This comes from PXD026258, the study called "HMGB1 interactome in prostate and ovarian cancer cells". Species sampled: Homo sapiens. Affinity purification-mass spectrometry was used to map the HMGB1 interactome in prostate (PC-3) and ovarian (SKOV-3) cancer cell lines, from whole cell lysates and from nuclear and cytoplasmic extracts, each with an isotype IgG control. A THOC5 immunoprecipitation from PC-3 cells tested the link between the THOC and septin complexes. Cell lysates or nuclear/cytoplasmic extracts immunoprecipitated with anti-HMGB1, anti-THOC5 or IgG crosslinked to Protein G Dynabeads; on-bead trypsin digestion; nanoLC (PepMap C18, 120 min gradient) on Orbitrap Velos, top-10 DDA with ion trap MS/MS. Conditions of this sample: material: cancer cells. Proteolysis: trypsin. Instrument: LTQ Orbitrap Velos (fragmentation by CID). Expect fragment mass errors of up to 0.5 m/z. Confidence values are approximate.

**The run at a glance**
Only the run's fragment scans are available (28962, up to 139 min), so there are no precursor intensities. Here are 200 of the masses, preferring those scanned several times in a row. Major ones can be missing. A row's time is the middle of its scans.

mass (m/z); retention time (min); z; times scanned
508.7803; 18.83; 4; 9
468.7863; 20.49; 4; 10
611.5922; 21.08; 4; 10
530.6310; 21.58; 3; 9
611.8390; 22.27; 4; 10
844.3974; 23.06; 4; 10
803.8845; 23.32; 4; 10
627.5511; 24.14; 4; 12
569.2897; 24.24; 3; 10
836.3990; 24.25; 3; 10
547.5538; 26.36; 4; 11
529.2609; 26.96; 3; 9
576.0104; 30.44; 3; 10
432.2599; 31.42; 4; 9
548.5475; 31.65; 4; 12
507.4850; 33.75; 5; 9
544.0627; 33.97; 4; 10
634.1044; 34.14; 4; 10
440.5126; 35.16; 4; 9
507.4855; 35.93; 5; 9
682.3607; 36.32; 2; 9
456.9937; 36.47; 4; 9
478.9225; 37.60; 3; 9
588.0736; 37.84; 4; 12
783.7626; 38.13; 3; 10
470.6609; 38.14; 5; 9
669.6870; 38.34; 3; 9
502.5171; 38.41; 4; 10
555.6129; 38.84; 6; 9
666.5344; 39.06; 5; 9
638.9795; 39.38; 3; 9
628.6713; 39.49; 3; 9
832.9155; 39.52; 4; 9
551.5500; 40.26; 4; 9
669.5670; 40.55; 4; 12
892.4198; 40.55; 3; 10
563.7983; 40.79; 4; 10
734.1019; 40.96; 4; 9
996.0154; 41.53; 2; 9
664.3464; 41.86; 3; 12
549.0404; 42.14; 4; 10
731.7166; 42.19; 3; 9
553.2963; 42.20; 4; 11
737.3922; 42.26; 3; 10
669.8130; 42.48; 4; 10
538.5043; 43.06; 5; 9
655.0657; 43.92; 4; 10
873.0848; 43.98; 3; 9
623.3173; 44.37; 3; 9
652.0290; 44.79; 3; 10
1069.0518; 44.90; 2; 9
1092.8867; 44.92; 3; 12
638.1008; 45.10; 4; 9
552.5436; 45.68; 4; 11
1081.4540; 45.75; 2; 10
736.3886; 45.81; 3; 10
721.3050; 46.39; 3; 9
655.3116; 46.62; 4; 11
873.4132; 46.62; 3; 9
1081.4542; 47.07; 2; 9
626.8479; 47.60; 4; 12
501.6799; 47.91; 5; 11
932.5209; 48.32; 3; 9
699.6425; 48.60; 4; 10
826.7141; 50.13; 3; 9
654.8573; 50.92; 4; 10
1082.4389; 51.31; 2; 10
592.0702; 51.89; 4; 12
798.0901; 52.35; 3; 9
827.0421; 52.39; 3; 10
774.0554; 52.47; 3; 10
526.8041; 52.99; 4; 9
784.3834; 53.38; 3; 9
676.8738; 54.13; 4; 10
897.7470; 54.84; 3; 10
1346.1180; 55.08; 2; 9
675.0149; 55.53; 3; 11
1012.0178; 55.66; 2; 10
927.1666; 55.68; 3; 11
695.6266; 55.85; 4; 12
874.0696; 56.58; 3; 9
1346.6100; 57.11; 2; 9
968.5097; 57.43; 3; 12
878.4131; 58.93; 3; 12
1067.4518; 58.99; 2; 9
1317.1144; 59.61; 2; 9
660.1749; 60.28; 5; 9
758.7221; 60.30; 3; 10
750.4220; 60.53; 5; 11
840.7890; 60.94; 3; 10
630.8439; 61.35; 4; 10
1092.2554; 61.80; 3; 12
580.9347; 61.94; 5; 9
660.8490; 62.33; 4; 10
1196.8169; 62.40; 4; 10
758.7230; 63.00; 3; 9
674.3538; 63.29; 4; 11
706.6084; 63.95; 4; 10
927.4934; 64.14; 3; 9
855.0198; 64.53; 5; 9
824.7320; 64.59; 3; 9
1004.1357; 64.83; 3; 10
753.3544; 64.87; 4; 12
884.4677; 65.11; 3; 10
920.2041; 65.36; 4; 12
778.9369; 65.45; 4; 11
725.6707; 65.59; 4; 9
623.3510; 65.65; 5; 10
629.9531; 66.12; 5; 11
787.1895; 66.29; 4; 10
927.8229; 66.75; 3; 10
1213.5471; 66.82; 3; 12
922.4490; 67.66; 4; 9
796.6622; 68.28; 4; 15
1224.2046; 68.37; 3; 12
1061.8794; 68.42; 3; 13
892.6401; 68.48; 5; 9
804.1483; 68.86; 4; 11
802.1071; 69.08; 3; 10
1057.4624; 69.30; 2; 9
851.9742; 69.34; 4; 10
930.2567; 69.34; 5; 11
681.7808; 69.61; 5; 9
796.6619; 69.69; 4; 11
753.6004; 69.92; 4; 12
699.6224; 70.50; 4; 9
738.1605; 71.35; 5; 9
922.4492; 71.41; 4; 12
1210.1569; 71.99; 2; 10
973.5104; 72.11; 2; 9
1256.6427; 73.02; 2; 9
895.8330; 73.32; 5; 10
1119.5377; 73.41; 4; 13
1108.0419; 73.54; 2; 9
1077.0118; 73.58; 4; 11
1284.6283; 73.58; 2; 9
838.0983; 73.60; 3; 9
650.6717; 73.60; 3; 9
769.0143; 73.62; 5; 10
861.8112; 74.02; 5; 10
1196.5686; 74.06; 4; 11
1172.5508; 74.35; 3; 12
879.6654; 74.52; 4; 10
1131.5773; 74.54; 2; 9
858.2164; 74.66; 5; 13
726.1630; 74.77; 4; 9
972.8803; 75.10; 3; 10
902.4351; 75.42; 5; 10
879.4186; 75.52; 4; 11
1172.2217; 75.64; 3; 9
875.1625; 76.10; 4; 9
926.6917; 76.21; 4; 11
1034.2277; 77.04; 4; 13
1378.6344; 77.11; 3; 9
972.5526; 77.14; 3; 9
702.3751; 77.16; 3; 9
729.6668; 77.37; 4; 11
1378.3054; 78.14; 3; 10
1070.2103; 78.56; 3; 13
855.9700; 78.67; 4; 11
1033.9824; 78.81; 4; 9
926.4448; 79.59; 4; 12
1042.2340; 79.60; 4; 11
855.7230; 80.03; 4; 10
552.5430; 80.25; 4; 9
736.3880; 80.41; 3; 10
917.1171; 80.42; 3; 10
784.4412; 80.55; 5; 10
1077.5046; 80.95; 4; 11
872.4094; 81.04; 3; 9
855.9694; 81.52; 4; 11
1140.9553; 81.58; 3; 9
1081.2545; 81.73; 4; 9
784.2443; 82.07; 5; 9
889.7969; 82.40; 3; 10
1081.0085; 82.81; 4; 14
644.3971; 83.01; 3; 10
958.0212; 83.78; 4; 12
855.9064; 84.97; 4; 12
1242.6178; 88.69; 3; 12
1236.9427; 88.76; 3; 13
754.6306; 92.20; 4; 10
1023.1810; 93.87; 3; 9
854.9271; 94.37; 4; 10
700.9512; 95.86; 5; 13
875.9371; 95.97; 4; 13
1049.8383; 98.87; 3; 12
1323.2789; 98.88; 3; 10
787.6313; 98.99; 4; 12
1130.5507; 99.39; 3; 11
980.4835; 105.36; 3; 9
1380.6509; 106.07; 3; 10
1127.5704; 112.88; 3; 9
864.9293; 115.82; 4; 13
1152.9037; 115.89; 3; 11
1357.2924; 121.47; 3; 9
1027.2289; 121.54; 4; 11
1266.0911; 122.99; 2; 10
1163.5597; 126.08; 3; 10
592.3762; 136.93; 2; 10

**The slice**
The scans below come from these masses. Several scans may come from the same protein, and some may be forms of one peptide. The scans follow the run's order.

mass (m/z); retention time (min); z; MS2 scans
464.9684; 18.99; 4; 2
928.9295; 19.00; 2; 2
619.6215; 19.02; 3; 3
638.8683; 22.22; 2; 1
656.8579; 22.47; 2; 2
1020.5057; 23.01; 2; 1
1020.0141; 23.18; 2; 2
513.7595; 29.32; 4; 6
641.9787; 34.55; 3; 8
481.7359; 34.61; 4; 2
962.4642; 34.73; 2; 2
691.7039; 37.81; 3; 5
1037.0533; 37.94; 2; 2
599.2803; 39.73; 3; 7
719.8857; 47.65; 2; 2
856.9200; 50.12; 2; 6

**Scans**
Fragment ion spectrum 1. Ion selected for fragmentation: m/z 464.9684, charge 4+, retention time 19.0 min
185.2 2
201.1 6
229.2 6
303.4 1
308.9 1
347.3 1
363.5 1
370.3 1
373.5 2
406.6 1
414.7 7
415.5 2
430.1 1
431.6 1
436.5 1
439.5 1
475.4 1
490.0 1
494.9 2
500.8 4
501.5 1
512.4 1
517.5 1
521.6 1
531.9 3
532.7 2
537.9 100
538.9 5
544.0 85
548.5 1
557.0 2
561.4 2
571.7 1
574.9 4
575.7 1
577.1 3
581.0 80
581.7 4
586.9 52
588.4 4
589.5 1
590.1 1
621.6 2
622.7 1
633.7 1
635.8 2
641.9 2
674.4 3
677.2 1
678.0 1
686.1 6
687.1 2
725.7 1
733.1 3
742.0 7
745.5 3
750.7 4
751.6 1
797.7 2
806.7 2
Peptide call: VEEEEERCQHLQAEK
Confidence: fairly high, 90%
Runners-up: none
Source protein: Myosin-9 (MYH9, P35579)
Peak assignments:
- 201.1: a2
- 229.2: b2
- 544.0: y13 3+
- 586.9: y14 3+
- 588.4: y5
- 589.5: y5 isotope
- 621.6: y10 2+
- 686.1: y11 2+
- 745.5: b6
- 750.7: y12 2+

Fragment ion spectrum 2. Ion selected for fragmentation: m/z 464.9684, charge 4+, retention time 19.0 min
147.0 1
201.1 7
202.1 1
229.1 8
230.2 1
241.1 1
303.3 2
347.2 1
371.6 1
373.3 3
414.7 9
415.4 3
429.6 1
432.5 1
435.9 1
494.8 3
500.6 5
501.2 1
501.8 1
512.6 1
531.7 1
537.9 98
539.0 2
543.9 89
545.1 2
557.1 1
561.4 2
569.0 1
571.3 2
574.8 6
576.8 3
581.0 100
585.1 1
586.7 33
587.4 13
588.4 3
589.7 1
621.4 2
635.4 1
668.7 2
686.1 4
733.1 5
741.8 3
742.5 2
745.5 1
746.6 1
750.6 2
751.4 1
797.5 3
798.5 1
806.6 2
Same precursor as scan 1 and at about the same time. Shared peaks include scan 1's b2, y10 2+, y11 2+, y12 2+, y13 3+ and y14 3+.
Peptide call: VEEEEERCQHLQAEK
Confidence: fairly high, 90%
Runners-up: none
Source protein: Myosin-9 (MYH9, P35579)
Peak assignments:
- 201.1: a2
- 229.1: b2
- 414.7: y10 3+
- 543.9: y13 3+
- 586.7: y14 3+
- 621.4: y10 2+
- 686.1: y11 2+
- 750.6: y12 2+

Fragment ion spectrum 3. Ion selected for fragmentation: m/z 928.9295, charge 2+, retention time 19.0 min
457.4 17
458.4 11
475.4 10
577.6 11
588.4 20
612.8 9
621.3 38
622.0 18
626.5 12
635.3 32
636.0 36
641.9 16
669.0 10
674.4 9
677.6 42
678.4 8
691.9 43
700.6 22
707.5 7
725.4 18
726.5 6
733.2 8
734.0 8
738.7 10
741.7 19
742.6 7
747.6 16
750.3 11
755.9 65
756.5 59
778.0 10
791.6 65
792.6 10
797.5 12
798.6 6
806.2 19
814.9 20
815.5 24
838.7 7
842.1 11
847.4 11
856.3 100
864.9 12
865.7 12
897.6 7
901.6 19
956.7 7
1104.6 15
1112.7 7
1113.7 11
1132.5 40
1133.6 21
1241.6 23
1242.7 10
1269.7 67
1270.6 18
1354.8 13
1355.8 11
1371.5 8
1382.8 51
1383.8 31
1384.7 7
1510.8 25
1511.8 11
Peptide call: VEEEEERCQHLQAEK
Confidence: fairly high, 90%
Runners-up: none
Source protein: Myosin-9 (MYH9, P35579)
Peak assignments:
- 457.4: y4-H2O
- 475.4: y4
- 588.4: y5 or a5
- 621.3: y10 2+
- 635.3: b10 2+
- 691.9: b11 2+
- 707.5: y6-H2O
- 725.4: y6
- 726.5: y6 isotope
- 755.9: b12 2+
- 791.6: b13 2+
- 856.3: b14 2+
- 901.6: b7
- 956.7: y8
- 1104.6: a9
- 1112.7: y9
- 1132.5: b9
- 1133.6: b9 isotope
- 1241.6: y10
- 1242.7: y10 isotope
- 1269.7: b10
- 1270.6: b10 isotope
- 1354.8: a11
- 1382.8: b11
- 1383.8: b11 isotope
- 1510.8: b12
- 1511.8: b12 isotope

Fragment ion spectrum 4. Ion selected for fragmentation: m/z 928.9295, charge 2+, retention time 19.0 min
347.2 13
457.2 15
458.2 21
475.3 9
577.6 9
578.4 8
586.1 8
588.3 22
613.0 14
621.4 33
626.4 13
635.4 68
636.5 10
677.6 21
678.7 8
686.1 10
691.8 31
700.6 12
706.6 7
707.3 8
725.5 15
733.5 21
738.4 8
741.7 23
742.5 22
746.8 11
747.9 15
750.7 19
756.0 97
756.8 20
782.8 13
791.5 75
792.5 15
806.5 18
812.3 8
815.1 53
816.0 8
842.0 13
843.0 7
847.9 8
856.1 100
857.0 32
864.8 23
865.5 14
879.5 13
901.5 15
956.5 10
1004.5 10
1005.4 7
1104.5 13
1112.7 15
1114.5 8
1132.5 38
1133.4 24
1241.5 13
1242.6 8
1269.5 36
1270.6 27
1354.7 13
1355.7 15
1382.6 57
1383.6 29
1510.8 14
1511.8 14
Same precursor as scan 3 and at about the same time. The peaks in common include that scan's b13 2+, b14 2+, y4, y6, y8, y9, y10 and y10 2+.
Peptide call: VEEEEERCQHLQAEK
Confidence: fairly high, 90%
Runners-up: none
Source protein: Myosin-9 (MYH9, P35579)
Peak assignments:
- 347.2: y3
- 457.2: y4-H2O
- 458.2: y4-NH3
- 475.3: y4
- 588.3: y5 or a5
- 621.4: y10 2+
- 635.4: b10 2+
- 691.8: b11 2+
- 707.3: y6-H2O
- 725.5: y6
- 756.0: b12 2+
- 791.5: b13 2+
- 815.1: y13 2+
- 856.1: b14 2+
- 879.5: y14 2+
- 901.5: b7
- 956.5: y8
- 1004.5: b8
- 1005.4: b8 isotope
- 1104.5: a9
- 1112.7: y9
- 1114.5: b9-H2O
- 1132.5: b9
- 1133.4: b9 isotope
- 1241.5: y10
- 1242.6: y10 isotope
- 1269.5: b10
- 1270.6: b10 isotope
- 1382.6: b11
- 1383.6: b11 isotope
- 1510.8: b12
- 1511.8: b12 isotope

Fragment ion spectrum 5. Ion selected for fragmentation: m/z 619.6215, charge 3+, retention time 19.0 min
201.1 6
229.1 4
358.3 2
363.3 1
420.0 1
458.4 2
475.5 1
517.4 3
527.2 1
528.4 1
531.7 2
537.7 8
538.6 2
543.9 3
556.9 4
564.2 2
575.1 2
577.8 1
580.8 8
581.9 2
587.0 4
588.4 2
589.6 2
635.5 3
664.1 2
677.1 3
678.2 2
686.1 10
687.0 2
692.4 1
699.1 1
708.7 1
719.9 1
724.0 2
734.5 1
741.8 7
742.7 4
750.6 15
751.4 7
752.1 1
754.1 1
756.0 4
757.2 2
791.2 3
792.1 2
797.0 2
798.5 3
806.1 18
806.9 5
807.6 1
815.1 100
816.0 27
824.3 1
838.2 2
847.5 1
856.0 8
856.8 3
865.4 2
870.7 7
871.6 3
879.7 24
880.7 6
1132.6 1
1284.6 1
The same neutral mass as scan 3, at another charge and at about the same time. Shared peaks include scan 3's b10 2+, b12 2+, b13 2+ and b14 2+.
Peptide call: VEEEEERCQHLQAEK
Confidence: fairly high, 90%
Runners-up: none
Source protein: Myosin-9 (MYH9, P35579)
Peak assignments:
- 201.1: a2
- 229.1: b2
- 537.7: y13-H2O 3+
- 543.9: y13 3+
- 556.9: y9 2+
- 580.8: y14-H2O 3+
- 635.5: b10 2+
- 686.1: y11 2+
- 750.6: y12 2+
- 756.0: b12 2+
- 791.2: b13 2+
- 806.1: y13-H2O 2+
- 815.1: y13 2+
- 856.0: b14 2+
- 879.7: y14 2+

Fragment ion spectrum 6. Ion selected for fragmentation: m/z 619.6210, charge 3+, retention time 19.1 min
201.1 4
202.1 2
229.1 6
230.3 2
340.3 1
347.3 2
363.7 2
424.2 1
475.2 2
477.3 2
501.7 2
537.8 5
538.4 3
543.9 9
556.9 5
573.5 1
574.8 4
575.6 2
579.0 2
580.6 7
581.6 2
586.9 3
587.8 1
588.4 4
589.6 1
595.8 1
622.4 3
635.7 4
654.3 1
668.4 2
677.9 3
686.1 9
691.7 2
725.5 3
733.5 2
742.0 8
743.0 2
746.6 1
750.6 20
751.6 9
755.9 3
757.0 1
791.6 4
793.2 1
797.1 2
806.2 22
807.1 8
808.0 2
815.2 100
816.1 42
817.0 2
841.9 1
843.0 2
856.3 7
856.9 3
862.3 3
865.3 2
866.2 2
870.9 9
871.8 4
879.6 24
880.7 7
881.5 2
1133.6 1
The same precursor as scan 5 and at about the same time. Shared peaks include scan 5's b12 2+, b13 2+, y9 2+, y11 2+, y12 2+, y13 2+, y13 3+ and y14 2+.
Peptide call: VEEEEERCQHLQAEK
Confidence: fairly high, 90%
Runners-up: none
Source protein: Myosin-9 (MYH9, P35579)
Peak assignments:
- 201.1: a2
- 229.1: b2
- 543.9: y13 3+
- 556.9: y9 2+
- 586.9: y14 3+
- 588.4: y5
- 589.6: y5 isotope
- 635.7: b10 2+
- 686.1: y11 2+
- 725.5: y6
- 750.6: y12 2+
- 755.9: b12 2+
- 791.6: b13 2+
- 806.2: y13-H2O 2+ or y13-NH3 2+
- 815.2: y13 2+
- 879.6: y14 2+

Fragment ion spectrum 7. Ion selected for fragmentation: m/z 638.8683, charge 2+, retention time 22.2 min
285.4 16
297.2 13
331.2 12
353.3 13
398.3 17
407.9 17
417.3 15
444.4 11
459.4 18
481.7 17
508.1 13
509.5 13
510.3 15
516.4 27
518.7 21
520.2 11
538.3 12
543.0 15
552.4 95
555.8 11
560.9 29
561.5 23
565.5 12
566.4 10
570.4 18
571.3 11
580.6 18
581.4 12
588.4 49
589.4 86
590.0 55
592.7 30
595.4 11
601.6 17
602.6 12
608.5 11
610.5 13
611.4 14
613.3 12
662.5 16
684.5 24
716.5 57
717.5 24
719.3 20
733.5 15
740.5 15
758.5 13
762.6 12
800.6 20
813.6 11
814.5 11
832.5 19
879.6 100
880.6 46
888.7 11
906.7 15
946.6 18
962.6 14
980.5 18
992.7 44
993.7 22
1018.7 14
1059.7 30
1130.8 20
Peptide call: VGQLYKEQLAK
Confidence: high, 99%
Runners-up: none
Source protein: Myosin-9 (MYH9, P35579)
Peak assignments:
- 285.4: b3
- 331.2: y3
- 398.3: b4
- 459.4: y4
- 561.5: b5
- 570.4: y5-H2O
- 588.4: y5
- 589.4: y10 2+
- 716.5: y6
- 717.5: y6 isotope
- 800.6: b7-H2O
- 879.6: y7
- 880.6: y7 isotope
- 946.6: b8
- 992.7: y8
- 993.7: y8 isotope
- 1059.7: b9
- 1130.8: b10

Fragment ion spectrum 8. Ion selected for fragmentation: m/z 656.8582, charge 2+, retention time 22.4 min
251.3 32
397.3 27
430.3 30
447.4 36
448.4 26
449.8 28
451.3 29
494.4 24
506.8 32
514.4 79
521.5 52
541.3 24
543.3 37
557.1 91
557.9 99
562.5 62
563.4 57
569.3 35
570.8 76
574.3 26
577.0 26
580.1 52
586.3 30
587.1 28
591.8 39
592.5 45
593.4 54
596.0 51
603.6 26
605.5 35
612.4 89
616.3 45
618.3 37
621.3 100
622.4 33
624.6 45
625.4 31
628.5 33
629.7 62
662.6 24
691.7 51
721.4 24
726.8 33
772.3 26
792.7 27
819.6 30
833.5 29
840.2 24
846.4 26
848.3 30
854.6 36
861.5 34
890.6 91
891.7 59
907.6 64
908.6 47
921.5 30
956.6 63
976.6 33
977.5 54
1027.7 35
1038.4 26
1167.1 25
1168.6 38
Peptide call: ATLHAQVADMKK
Confidence: high, 99%
Runners-up: none
Source protein: Myosin-9 (MYH9, P35579)
Peak assignments:
- 494.4: b5
- 514.4: y9 2+
- 521.5: y4
- 592.5: y5
- 691.7: y6
- 721.4: b7
- 792.7: b8
- 819.6: y7
- 890.6: y8
- 891.7: y8 isotope
- 907.6: b9
- 908.6: b9 isotope
- 1027.7: y9
- 1038.4: b10

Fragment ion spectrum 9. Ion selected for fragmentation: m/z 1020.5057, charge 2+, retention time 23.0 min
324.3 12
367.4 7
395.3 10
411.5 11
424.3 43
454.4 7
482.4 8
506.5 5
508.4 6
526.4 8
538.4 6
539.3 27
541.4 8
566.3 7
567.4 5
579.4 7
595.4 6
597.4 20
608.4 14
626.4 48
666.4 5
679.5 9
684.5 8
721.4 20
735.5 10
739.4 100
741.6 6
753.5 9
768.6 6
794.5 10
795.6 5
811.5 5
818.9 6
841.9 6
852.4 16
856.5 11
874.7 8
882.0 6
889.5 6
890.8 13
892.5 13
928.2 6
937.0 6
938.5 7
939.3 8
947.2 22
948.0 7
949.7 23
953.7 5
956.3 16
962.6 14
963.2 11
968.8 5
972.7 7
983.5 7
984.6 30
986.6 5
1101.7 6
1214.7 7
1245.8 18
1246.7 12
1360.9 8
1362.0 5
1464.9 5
Peptide call: DLEAHIDSANKN[Deamidated]RDEAIK
Confidence: very low, 30%
Runners-up: DLEAHIDSAN[Deamidated]KNRDEAIK, very low, 20%
Source protein: Myosin-9 (MYH9, P35579), if the peptide is right
Peak assignments under the best match:
- 411.5: b4-H2O
- 538.4: a5
- 566.3: b5
- 679.5: b6
- 794.5: b7
- 795.6: b7 isotope
- 963.2: y17 2+

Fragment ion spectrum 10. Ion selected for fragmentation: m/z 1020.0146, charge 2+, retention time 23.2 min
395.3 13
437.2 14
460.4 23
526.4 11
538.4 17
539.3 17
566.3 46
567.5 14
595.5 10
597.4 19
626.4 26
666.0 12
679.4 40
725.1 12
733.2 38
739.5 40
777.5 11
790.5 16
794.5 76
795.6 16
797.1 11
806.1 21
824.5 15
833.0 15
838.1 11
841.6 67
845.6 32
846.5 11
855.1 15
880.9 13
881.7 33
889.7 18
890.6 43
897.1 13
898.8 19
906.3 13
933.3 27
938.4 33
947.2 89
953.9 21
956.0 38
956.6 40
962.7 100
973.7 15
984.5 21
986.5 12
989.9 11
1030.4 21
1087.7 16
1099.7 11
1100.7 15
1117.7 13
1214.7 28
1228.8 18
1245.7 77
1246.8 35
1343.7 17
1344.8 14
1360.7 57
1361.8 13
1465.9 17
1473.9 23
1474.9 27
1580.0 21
Peptide call: DLEAHIDSANKNRDEAIK
Confidence: high, 99%
Runners-up: none
Source protein: Myosin-9 (MYH9, P35579)
Peak assignments:
- 460.4: y4
- 538.4: a5
- 566.3: b5
- 567.5: b5 isotope
- 679.4: b6
- 733.2: b13 2+
- 794.5: b7
- 795.6: b7 isotope
- 806.1: y14 2+
- 841.6: y15 2+
- 845.6: y7
- 846.5: y7 isotope
- 890.6: b16 2+
- 906.3: y16 2+
- 947.2: b17 2+
- 962.7: y17 2+
- 973.7: y8
- 1087.7: y9
- 1228.8: y11-NH3
- 1245.7: y11
- 1246.8: y11 isotope
- 1343.7: y12-NH3
- 1344.8: y12-NH3 isotope
- 1360.7: y12
- 1361.8: y12 isotope
- 1473.9: y13
- 1580.0: b14

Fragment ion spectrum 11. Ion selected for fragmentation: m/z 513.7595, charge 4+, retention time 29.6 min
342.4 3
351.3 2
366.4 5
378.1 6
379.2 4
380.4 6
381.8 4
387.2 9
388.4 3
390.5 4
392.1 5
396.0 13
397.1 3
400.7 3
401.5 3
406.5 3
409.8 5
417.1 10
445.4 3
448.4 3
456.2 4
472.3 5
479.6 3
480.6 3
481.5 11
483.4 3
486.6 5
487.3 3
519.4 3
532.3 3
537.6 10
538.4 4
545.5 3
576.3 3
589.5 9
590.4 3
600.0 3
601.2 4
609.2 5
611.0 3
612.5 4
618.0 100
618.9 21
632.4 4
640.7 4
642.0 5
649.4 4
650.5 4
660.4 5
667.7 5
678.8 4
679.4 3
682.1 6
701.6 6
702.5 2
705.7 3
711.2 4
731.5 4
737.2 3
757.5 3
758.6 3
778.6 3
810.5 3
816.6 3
Peptide call: KKMEDSVGCLETAEEVKR
Confidence: fairly high, 90%
Runners-up: none
Source protein: Myosin-9 (MYH9, P35579)
Peak assignments:
- 417.1: y7 2+
- 481.5: y8 2+ or b9-NH3 2+
- 589.5: y10 2+
- 618.0: y11 2+
- 632.4: b5
- 660.4: y5
- 731.5: y6

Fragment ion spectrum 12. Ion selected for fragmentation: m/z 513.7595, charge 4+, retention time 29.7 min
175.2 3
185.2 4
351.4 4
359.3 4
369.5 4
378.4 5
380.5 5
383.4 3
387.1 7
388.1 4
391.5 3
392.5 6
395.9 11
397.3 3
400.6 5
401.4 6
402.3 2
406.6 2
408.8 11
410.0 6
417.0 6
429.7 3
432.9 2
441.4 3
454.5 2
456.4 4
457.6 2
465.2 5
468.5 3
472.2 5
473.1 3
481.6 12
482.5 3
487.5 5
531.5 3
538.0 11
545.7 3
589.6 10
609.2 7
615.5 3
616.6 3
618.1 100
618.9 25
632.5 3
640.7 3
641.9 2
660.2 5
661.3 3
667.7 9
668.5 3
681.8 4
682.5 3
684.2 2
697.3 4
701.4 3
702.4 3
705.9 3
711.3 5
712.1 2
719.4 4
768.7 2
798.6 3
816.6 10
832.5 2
Peptide call: KKMEDSVGCLETAEEVKR
Confidence: fairly high, 90%
Runners-up: none
Source protein: Myosin-9 (MYH9, P35579)
Peak assignments:
- 175.2: y1
- 481.6: y8 2+ or b9-NH3 2+
- 538.0: y9 2+
- 589.6: y10 2+
- 618.1: y11 2+
- 667.7: y12 2+
- 719.4: b6
- 832.5: y7

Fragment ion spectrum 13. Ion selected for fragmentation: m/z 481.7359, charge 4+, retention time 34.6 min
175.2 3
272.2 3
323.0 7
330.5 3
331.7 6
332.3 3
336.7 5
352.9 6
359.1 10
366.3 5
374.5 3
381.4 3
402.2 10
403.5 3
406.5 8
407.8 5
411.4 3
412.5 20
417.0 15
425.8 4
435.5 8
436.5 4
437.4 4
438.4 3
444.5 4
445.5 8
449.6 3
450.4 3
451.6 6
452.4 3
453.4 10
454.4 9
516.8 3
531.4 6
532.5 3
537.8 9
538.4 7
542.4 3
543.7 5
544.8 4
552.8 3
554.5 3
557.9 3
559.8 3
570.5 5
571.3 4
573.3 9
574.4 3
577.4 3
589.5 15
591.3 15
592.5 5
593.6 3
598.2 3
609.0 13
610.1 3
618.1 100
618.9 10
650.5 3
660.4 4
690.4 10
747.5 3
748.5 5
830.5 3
Compared with scan 11, the neutral mass is about 128.09 Da lighter. Shared peaks include scan 11's y5, y10 2+ and y11 2+.
Peptide call: KMEDSVGCLETAEEVKR
Confidence: fairly high, 90%
Runners-up: none
Source protein: Myosin-9 (MYH9, P35579)
Peak assignments:
- 175.2: y1
- 359.1: y9 3+
- 402.2: y3
- 412.5: y11 3+
- 417.0: y7 2+ or b8-H2O 2+
- 531.4: y4
- 537.8: y9 2+ or b10-H2O 2+
- 573.3: b5-H2O
- 589.5: y10 2+
- 591.3: b5
- 592.5: b5 isotope
- 609.0: y11-H2O 2+
- 618.1: y11 2+
- 660.4: y5
- 690.4: b6
- 747.5: b7

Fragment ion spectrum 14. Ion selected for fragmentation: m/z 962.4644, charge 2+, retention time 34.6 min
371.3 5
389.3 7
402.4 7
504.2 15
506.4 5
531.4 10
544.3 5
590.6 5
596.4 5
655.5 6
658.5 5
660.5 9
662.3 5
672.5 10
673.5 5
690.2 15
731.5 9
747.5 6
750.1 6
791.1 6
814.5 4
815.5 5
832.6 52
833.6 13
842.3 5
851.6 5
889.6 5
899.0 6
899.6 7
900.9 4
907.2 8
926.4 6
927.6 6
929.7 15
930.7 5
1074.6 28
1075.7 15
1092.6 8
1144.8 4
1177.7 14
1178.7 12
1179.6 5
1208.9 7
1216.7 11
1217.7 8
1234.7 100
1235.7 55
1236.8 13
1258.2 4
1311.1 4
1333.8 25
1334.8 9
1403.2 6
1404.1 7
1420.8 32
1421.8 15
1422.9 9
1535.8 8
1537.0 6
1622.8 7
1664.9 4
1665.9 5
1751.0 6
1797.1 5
The same neutral mass as scan 13, at another charge and at about the same time. Shared peaks include that scan's b6, b7, y3, y4 and y5.
Peptide call: KMEDSVGCLETAEEVKR
Confidence: fairly high, 90%
Runners-up: none
Source protein: Myosin-9 (MYH9, P35579)
Peak assignments:
- 371.3: b3-H2O
- 389.3: b3
- 402.4: y3
- 504.2: b4
- 531.4: y4
- 660.5: y5
- 662.3: a6
- 672.5: b6-H2O
- 690.2: b6
- 731.5: y6
- 747.5: b7
- 814.5: y7-H2O
- 815.5: y7-NH3
- 832.6: y7
- 833.6: y7 isotope
- 1074.6: y9 or b10-H2O
- 1092.6: b10
- 1177.7: y10
- 1178.7: y10 isotope
- 1216.7: y11-H2O
- 1217.7: y11-H2O isotope
- 1234.7: y11
- 1235.7: y11 isotope
- 1333.8: y12
- 1334.8: y12 isotope
- 1420.8: y13
- 1421.8: y13 isotope
- 1535.8: y14
- 1537.0: y14 isotope
- 1664.9: y15
- 1665.9: y15 isotope

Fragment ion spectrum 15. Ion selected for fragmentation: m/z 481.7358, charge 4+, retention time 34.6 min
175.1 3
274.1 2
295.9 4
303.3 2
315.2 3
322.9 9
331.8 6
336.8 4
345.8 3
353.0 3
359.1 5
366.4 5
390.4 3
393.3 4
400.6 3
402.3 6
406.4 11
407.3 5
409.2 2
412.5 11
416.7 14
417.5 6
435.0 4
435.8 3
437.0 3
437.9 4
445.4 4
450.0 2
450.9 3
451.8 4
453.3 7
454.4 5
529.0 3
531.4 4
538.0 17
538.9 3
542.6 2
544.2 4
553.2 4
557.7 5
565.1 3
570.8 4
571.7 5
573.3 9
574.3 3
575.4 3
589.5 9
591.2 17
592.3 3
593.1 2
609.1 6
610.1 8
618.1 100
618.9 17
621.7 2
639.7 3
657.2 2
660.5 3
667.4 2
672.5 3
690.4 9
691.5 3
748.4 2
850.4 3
Same neutral mass as scan 14, in a different charge state and at about the same time. Shared peaks include that scan's b6, y3, y4 and y5.
Peptide call: KMEDSVGCLETAEEVKR
Confidence: fairly high, 90%
Runners-up: none
Source protein: Myosin-9 (MYH9, P35579)
Peak assignments:
- 175.1: y1
- 303.3: y2
- 402.3: y3
- 406.4: y11-H2O 3+
- 412.5: y11 3+
- 416.7: b8-H2O 2+ or y7 2+
- 531.4: y4
- 538.0: y9 2+ or b10-H2O 2+
- 573.3: b5-H2O
- 589.5: y10 2+
- 591.2: b5
- 592.3: b5 isotope
- 618.1: y11 2+
- 660.5: y5
- 690.4: b6
- 691.5: b6 isotope
- 850.4: b8

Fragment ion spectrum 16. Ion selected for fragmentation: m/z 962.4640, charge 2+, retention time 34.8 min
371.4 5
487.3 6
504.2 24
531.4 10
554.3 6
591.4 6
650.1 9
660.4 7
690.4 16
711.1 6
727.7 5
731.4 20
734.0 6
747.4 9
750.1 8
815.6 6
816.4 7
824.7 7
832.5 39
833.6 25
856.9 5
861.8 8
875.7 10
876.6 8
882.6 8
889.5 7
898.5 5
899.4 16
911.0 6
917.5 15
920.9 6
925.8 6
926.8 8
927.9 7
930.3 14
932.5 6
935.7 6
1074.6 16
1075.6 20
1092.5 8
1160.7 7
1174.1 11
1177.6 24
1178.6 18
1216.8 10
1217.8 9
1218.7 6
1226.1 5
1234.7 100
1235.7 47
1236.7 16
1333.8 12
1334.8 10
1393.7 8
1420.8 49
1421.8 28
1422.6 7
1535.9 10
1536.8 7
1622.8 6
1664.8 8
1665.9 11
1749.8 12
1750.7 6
Same neutral mass as scan 15, in a different charge state and at about the same time. Shared peaks include that scan's b5, b6, y4 and y5.
Peptide call: KMEDSVGCLETAEEVKR
Confidence: fairly high, 90%
Runners-up: none
Source protein: Myosin-9 (MYH9, P35579)
Peak assignments:
- 487.3: b4-NH3
- 504.2: b4
- 531.4: y4
- 591.4: b5
- 660.4: y5
- 690.4: b6
- 711.1: y13 2+
- 731.4: y6
- 747.4: b7
- 815.6: y7-NH3
- 832.5: y7
- 833.6: y7 isotope
- 875.7: b16 2+
- 889.5: y16-H2O 2+
- 898.5: y16 2+
- 1074.6: y9
- 1092.5: b10
- 1160.7: y10-NH3
- 1177.6: y10
- 1178.6: y10 isotope
- 1216.8: y11-H2O
- 1217.8: y11-H2O isotope
- 1234.7: y11
- 1235.7: y11 isotope
- 1333.8: y12
- 1334.8: y12 isotope
- 1393.7: b13
- 1420.8: y13
- 1421.8: y13 isotope
- 1535.9: y14
- 1536.8: y14 isotope
- 1664.8: y15
- 1749.8: b16
- 1750.7: b16 isotope

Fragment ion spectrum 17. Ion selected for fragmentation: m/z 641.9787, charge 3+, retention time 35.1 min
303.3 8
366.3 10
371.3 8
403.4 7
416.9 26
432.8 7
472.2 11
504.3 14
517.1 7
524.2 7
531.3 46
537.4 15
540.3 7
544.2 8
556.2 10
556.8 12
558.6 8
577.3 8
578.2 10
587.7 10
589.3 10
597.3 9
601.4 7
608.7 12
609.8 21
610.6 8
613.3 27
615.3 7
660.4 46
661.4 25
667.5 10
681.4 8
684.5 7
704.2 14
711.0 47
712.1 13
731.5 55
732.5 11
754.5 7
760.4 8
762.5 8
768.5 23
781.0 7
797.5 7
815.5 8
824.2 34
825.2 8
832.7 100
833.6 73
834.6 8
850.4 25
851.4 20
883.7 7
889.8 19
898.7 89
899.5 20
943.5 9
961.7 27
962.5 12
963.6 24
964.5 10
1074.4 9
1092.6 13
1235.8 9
Same neutral mass as scan 14, in a different charge state. Shared peaks include that scan's b4, b10, y4, y5, y6 and y7.
Peptide call: KMEDSVGCLETAEEVKR
Confidence: fairly high, 90%
Runners-up: none
Source protein: Myosin-9 (MYH9, P35579)
Peak assignments:
- 303.3: y2
- 366.3: y6 2+
- 371.3: b3-H2O
- 416.9: b8-H2O 2+ or y7 2+
- 504.3: b4
- 531.3: y4
- 597.3: b11 2+
- 660.4: y5
- 661.4: y5 isotope
- 667.5: y12 2+
- 711.0: y13 2+
- 731.5: y6
- 732.5: y6 isotope
- 768.5: y14 2+
- 815.5: y7-NH3
- 824.2: y15-H2O 2+
- 832.7: y7
- 850.4: b8
- 898.7: y16 2+
- 943.5: y8-H2O
- 961.7: y8
- 962.5: y8 isotope
- 963.6: b9
- 964.5: b9 isotope
- 1092.6: b10

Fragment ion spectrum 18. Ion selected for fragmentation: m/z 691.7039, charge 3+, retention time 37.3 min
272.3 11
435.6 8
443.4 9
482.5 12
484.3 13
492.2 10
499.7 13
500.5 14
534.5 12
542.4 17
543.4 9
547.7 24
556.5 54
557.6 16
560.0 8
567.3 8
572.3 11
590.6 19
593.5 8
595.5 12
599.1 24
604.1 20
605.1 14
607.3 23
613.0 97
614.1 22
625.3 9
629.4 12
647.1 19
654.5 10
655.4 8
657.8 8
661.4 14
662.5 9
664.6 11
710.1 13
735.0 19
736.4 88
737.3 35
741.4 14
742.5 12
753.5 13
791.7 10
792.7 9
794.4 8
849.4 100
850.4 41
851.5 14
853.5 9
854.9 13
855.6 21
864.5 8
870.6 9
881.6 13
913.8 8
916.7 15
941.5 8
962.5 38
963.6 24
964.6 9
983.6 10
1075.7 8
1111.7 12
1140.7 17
Peptide call: LKKLEEEQIILEDQNCK
Confidence: fairly high, 90%
Runners-up: none
Source protein: Myosin-9 (MYH9, P35579)
Peak assignments:
- 492.2: y4
- 556.5: b9 2+
- 593.5: y10-H2O 2+
- 607.3: y5
- 613.0: b10 2+
- 736.4: y6
- 737.3: y6 isotope
- 741.4: b6
- 791.7: b13 2+
- 849.4: y7
- 850.4: y7 isotope
- 853.5: b7-NH3
- 855.6: b14 2+
- 870.6: b7
- 916.7: y15 2+
- 962.5: y8
- 963.6: y8 isotope
- 1075.7: y9
- 1111.7: b9

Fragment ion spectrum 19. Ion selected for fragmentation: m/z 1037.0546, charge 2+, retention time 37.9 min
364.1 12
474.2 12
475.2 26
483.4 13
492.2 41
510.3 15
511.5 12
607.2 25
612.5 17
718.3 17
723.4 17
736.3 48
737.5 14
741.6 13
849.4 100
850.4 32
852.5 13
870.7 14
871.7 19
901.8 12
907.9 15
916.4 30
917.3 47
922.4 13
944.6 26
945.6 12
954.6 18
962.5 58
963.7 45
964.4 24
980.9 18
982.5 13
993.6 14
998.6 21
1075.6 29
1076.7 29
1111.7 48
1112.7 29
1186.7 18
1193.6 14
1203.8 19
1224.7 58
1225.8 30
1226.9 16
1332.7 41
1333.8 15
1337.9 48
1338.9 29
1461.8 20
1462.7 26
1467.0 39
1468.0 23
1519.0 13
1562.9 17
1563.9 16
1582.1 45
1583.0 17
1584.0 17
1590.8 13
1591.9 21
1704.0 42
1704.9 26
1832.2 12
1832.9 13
The same neutral mass as scan 18, at another charge. The peaks in common include scan 18's b9, y4, y5, y6, y7, y8, y9 and y15 2+.
Peptide call: LKKLEEEQIILEDQNCK
Confidence: fairly high, 90%
Runners-up: none
Source protein: Myosin-9 (MYH9, P35579)
Peak assignments:
- 364.1: y3
- 474.2: y4-H2O
- 475.2: y4-NH3
- 483.4: b4
- 492.2: y4
- 607.2: y5
- 612.5: b5
- 718.3: y6-H2O
- 723.4: b6-H2O
- 736.3: y6
- 741.6: b6
- 849.4: y7
- 850.4: y7 isotope
- 852.5: b7-H2O or y14 2+
- 870.7: b7
- 916.4: y15 2+
- 944.6: y8-H2O
- 945.6: y8-H2O isotope
- 962.5: y8
- 963.7: y8 isotope
- 998.6: b8
- 1075.6: y9
- 1111.7: b9
- 1112.7: b9 isotope
- 1186.7: y10-NH3
- 1203.8: y10
- 1224.7: b10
- 1225.8: b10 isotope
- 1332.7: y11
- 1333.8: y11 isotope
- 1337.9: b11
- 1338.9: b11 isotope
- 1461.8: y12
- 1467.0: b12
- 1468.0: b12 isotope
- 1582.1: b13
- 1583.0: b13 isotope
- 1590.8: y13
- 1704.0: y14
- 1704.9: y14 isotope

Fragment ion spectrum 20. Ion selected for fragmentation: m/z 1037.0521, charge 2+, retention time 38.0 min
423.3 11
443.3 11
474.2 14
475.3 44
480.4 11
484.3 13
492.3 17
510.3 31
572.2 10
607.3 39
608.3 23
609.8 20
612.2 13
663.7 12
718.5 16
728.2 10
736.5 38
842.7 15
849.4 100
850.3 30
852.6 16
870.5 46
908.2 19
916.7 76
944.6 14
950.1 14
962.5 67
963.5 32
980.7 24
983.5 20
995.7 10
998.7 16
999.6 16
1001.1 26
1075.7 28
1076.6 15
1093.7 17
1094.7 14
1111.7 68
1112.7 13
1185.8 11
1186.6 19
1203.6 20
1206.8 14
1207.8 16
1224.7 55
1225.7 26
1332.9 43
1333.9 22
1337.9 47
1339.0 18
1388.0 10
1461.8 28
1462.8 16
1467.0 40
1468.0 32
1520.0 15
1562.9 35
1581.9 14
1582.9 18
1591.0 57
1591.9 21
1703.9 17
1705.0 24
Same neutral mass as scan 18, in a different charge state. The peaks in common include that scan's b9, y4, y5, y6, y7, y8, y9 and y15 2+.
Peptide call: LKKLEEEQIILEDQNCK
Confidence: fairly high, 90%
Runners-up: none
Source protein: Myosin-9 (MYH9, P35579)
Peak assignments:
- 474.2: y4-H2O
- 492.3: y4
- 607.3: y5
- 718.5: y6-H2O
- 736.5: y6
- 849.4: y7
- 850.3: y7 isotope
- 852.6: b7-H2O or y14 2+
- 870.5: b7
- 916.7: y15 2+
- 944.6: y8-H2O
- 962.5: y8
- 963.5: y8 isotope
- 980.7: y16 2+ or b8-H2O
- 998.7: b8
- 1075.7: y9
- 1076.6: y9 isotope
- 1093.7: b9-H2O
- 1111.7: b9
- 1112.7: b9 isotope
- 1186.6: y10-NH3
- 1203.6: y10
- 1206.8: b10-H2O
- 1207.8: b10-NH3
- 1224.7: b10
- 1225.7: b10 isotope
- 1332.9: y11
- 1333.9: y11 isotope
- 1337.9: b11
- 1339.0: b11 isotope
- 1461.8: y12
- 1462.8: y12 isotope
- 1467.0: b12
- 1468.0: b12 isotope
- 1581.9: b13
- 1591.0: y13
- 1591.9: y13 isotope
- 1703.9: y14

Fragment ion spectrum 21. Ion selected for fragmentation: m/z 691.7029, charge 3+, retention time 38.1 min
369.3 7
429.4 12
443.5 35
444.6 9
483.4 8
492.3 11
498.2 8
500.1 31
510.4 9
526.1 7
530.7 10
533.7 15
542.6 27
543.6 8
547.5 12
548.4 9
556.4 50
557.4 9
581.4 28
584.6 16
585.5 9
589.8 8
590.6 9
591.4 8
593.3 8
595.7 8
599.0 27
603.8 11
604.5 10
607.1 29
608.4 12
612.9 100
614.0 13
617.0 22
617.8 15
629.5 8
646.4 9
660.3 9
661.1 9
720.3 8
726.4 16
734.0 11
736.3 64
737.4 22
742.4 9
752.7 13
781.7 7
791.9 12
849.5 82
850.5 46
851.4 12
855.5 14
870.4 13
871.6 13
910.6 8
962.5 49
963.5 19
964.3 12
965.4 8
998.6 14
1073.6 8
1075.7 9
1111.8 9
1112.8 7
Same neutral mass as scan 20, at another charge and at about the same time. The peaks in common include that scan's b8, b9, y4, y5, y6, y7, y8 and y9.
Peptide call: LKKLEEEQIILEDQNCK
Confidence: fairly high, 90%
Runners-up: none
Source protein: Myosin-9 (MYH9, P35579)
Peak assignments:
- 483.4: b4
- 492.3: y4
- 500.1: b8 2+
- 556.4: b9 2+
- 607.1: y5
- 612.9: b10 2+
- 734.0: b12 2+
- 736.3: y6
- 737.4: y6 isotope
- 849.5: y7
- 850.5: y7 isotope
- 855.5: b14 2+
- 870.4: b7
- 962.5: y8
- 963.5: y8 isotope
- 998.6: b8
- 1075.7: y9
- 1111.8: b9
- 1112.8: b9 isotope

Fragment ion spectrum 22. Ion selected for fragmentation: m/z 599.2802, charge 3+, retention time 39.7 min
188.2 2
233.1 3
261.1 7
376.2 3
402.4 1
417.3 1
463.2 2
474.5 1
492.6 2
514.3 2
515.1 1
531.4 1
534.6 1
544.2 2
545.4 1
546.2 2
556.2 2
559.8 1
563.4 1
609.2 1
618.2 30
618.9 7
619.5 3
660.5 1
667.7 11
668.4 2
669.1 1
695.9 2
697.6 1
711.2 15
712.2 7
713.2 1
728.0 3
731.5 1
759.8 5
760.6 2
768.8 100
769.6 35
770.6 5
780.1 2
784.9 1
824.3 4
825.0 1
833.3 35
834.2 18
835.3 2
Against scan 17, this peptide measures about 128.10 Da lighter. The peaks in common include scan 17's y12 2+, y13 2+ and y14 2+. Shifted by that mass: scan 17's b4 to 376.2 (b3 here).
Peptide call: MEDSVGCLETAEEVKR
Confidence: fairly high, 90%
Runners-up: none
Source protein: Myosin-9 (MYH9, P35579)
Peak assignments:
- 233.1: a2
- 261.1: b2
- 376.2: b3
- 618.2: y11 2+
- 667.7: y12 2+
- 711.2: y13 2+
- 768.8: y14 2+
- 833.3: y15 2+

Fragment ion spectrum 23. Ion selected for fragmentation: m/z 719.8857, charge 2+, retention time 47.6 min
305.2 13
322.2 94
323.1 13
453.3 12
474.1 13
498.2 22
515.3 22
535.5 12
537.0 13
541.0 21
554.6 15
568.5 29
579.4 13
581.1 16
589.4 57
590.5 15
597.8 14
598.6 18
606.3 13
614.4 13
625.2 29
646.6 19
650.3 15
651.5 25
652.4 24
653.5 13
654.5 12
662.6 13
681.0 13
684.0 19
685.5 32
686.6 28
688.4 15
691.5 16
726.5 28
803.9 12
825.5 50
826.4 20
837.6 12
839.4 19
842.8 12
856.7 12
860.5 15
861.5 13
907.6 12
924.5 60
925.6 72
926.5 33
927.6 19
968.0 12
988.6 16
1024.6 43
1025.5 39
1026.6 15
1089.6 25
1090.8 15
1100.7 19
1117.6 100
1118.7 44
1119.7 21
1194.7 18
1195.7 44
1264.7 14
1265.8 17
Peptide call: FPNRVVFQEFR
Confidence: high, 99%
Runners-up: none
Source protein: Myosin-9 (MYH9, P35579)
Peak assignments:
- 305.2: y2-NH3
- 322.2: y2
- 515.3: b4
- 541.0: y8 2+
- 579.4: y4
- 614.4: b5
- 646.6: y10 2+
- 726.5: y5
- 825.5: y6
- 826.4: y6 isotope
- 860.5: b7
- 907.6: y7-NH3
- 924.5: y7
- 988.6: b8
- 1089.6: a9
- 1117.6: b9
- 1118.7: b9 isotope
- 1194.7: y9
- 1264.7: b10

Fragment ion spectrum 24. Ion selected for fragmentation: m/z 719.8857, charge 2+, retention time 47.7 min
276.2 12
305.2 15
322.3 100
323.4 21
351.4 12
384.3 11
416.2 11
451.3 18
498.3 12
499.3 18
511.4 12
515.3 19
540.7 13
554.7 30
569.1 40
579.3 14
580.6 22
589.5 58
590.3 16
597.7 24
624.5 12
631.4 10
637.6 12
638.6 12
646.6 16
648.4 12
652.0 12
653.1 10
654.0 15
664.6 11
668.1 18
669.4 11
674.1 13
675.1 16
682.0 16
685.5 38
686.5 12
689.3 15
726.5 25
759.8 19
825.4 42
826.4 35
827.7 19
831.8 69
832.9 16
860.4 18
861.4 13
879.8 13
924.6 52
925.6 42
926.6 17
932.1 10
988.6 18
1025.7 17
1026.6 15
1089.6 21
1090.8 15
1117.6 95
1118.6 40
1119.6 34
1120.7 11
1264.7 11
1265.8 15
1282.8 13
The same precursor as scan 23 and at about the same time. The peaks in common include that scan's b9, b10, y2, y4, y5, y6, y7 and y10 2+.
Peptide call: FPNRVVFQEFR
Confidence: high, 99%
Runners-up: none
Source protein: Myosin-9 (MYH9, P35579)
Peak assignments:
- 305.2: y2-NH3
- 322.3: y2
- 451.3: y3
- 498.3: b4-NH3
- 515.3: b4
- 579.3: y4
- 646.6: y10 2+
- 726.5: y5
- 825.4: y6
- 924.6: y7
- 988.6: b8
- 1117.6: b9
- 1118.6: b9 isotope
- 1264.7: b10

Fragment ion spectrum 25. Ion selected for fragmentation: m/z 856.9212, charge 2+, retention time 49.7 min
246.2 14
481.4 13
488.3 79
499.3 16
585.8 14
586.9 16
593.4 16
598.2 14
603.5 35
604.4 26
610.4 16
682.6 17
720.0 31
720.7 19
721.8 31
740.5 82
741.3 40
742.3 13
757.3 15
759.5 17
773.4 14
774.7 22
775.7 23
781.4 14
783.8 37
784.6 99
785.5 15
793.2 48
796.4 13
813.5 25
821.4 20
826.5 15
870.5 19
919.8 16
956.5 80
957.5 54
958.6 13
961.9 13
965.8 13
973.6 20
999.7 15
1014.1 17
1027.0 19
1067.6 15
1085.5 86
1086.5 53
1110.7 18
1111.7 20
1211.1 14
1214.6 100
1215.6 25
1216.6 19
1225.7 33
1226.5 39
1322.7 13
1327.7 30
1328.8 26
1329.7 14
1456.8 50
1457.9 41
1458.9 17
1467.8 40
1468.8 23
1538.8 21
Peptide call: KQELEEICHDLEAR
Confidence: fairly high, 90%
Runners-up: none
Source protein: Myosin-9 (MYH9, P35579)
Peak assignments:
- 246.2: y2
- 481.4: b4-H2O
- 488.3: y4
- 499.3: b4
- 603.5: y5
- 610.4: b5-H2O
- 740.5: y6
- 741.3: y6 isotope
- 757.3: b6
- 793.2: y13 2+
- 826.5: y7-NH3
- 870.5: b7
- 956.5: y8
- 957.5: y8 isotope
- 973.6: b8
- 1067.6: y9-H2O
- 1085.5: y9
- 1086.5: y9 isotope
- 1110.7: b9
- 1214.6: y10
- 1215.6: y10 isotope
- 1225.7: b10
- 1327.7: y11
- 1328.8: y11 isotope
- 1456.8: y12
- 1457.9: y12 isotope
- 1467.8: b12
- 1468.8: b12 isotope
- 1538.8: b13

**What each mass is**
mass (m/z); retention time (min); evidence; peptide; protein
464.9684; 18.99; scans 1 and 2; VEEEEERCQHLQAEK; MYH9
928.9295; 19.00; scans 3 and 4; VEEEEERCQHLQAEK; MYH9
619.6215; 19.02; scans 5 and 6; VEEEEERCQHLQAEK; MYH9
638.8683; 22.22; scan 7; VGQLYKEQLAK; MYH9
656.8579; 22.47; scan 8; ATLHAQVADMKK; MYH9
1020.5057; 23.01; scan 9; DLEAHIDSANKN[Deamidated]RDEAIK (only a guess); MYH9, if the peptide is right
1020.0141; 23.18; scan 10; DLEAHIDSANKNRDEAIK; MYH9
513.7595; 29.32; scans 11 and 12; KKMEDSVGCLETAEEVKR; MYH9
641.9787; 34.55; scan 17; KMEDSVGCLETAEEVKR; MYH9
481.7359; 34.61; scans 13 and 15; KMEDSVGCLETAEEVKR; MYH9
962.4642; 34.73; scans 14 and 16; KMEDSVGCLETAEEVKR; MYH9
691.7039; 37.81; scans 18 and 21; LKKLEEEQIILEDQNCK; MYH9
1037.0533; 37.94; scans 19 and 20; LKKLEEEQIILEDQNCK; MYH9
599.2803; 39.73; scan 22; MEDSVGCLETAEEVKR; MYH9
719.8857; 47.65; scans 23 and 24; FPNRVVFQEFR; MYH9
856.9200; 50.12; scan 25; KQELEEICHDLEAR; MYH9

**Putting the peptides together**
- Scans 1, 2, 3, 4, 5, 6, 7, 8, 10, 11, 12, 13, 14, 15, 16, 17, 18, 19, 20, 21, 22, 23, 24 and 25: 10 peptides of Myosin-9 (MYH9, P35579). These scans cover residues 646-656, 708-718, 910-938, 973-989, 1360-1388 and 1621-1638 of its 1960 residues. Scan 9 may belong here too.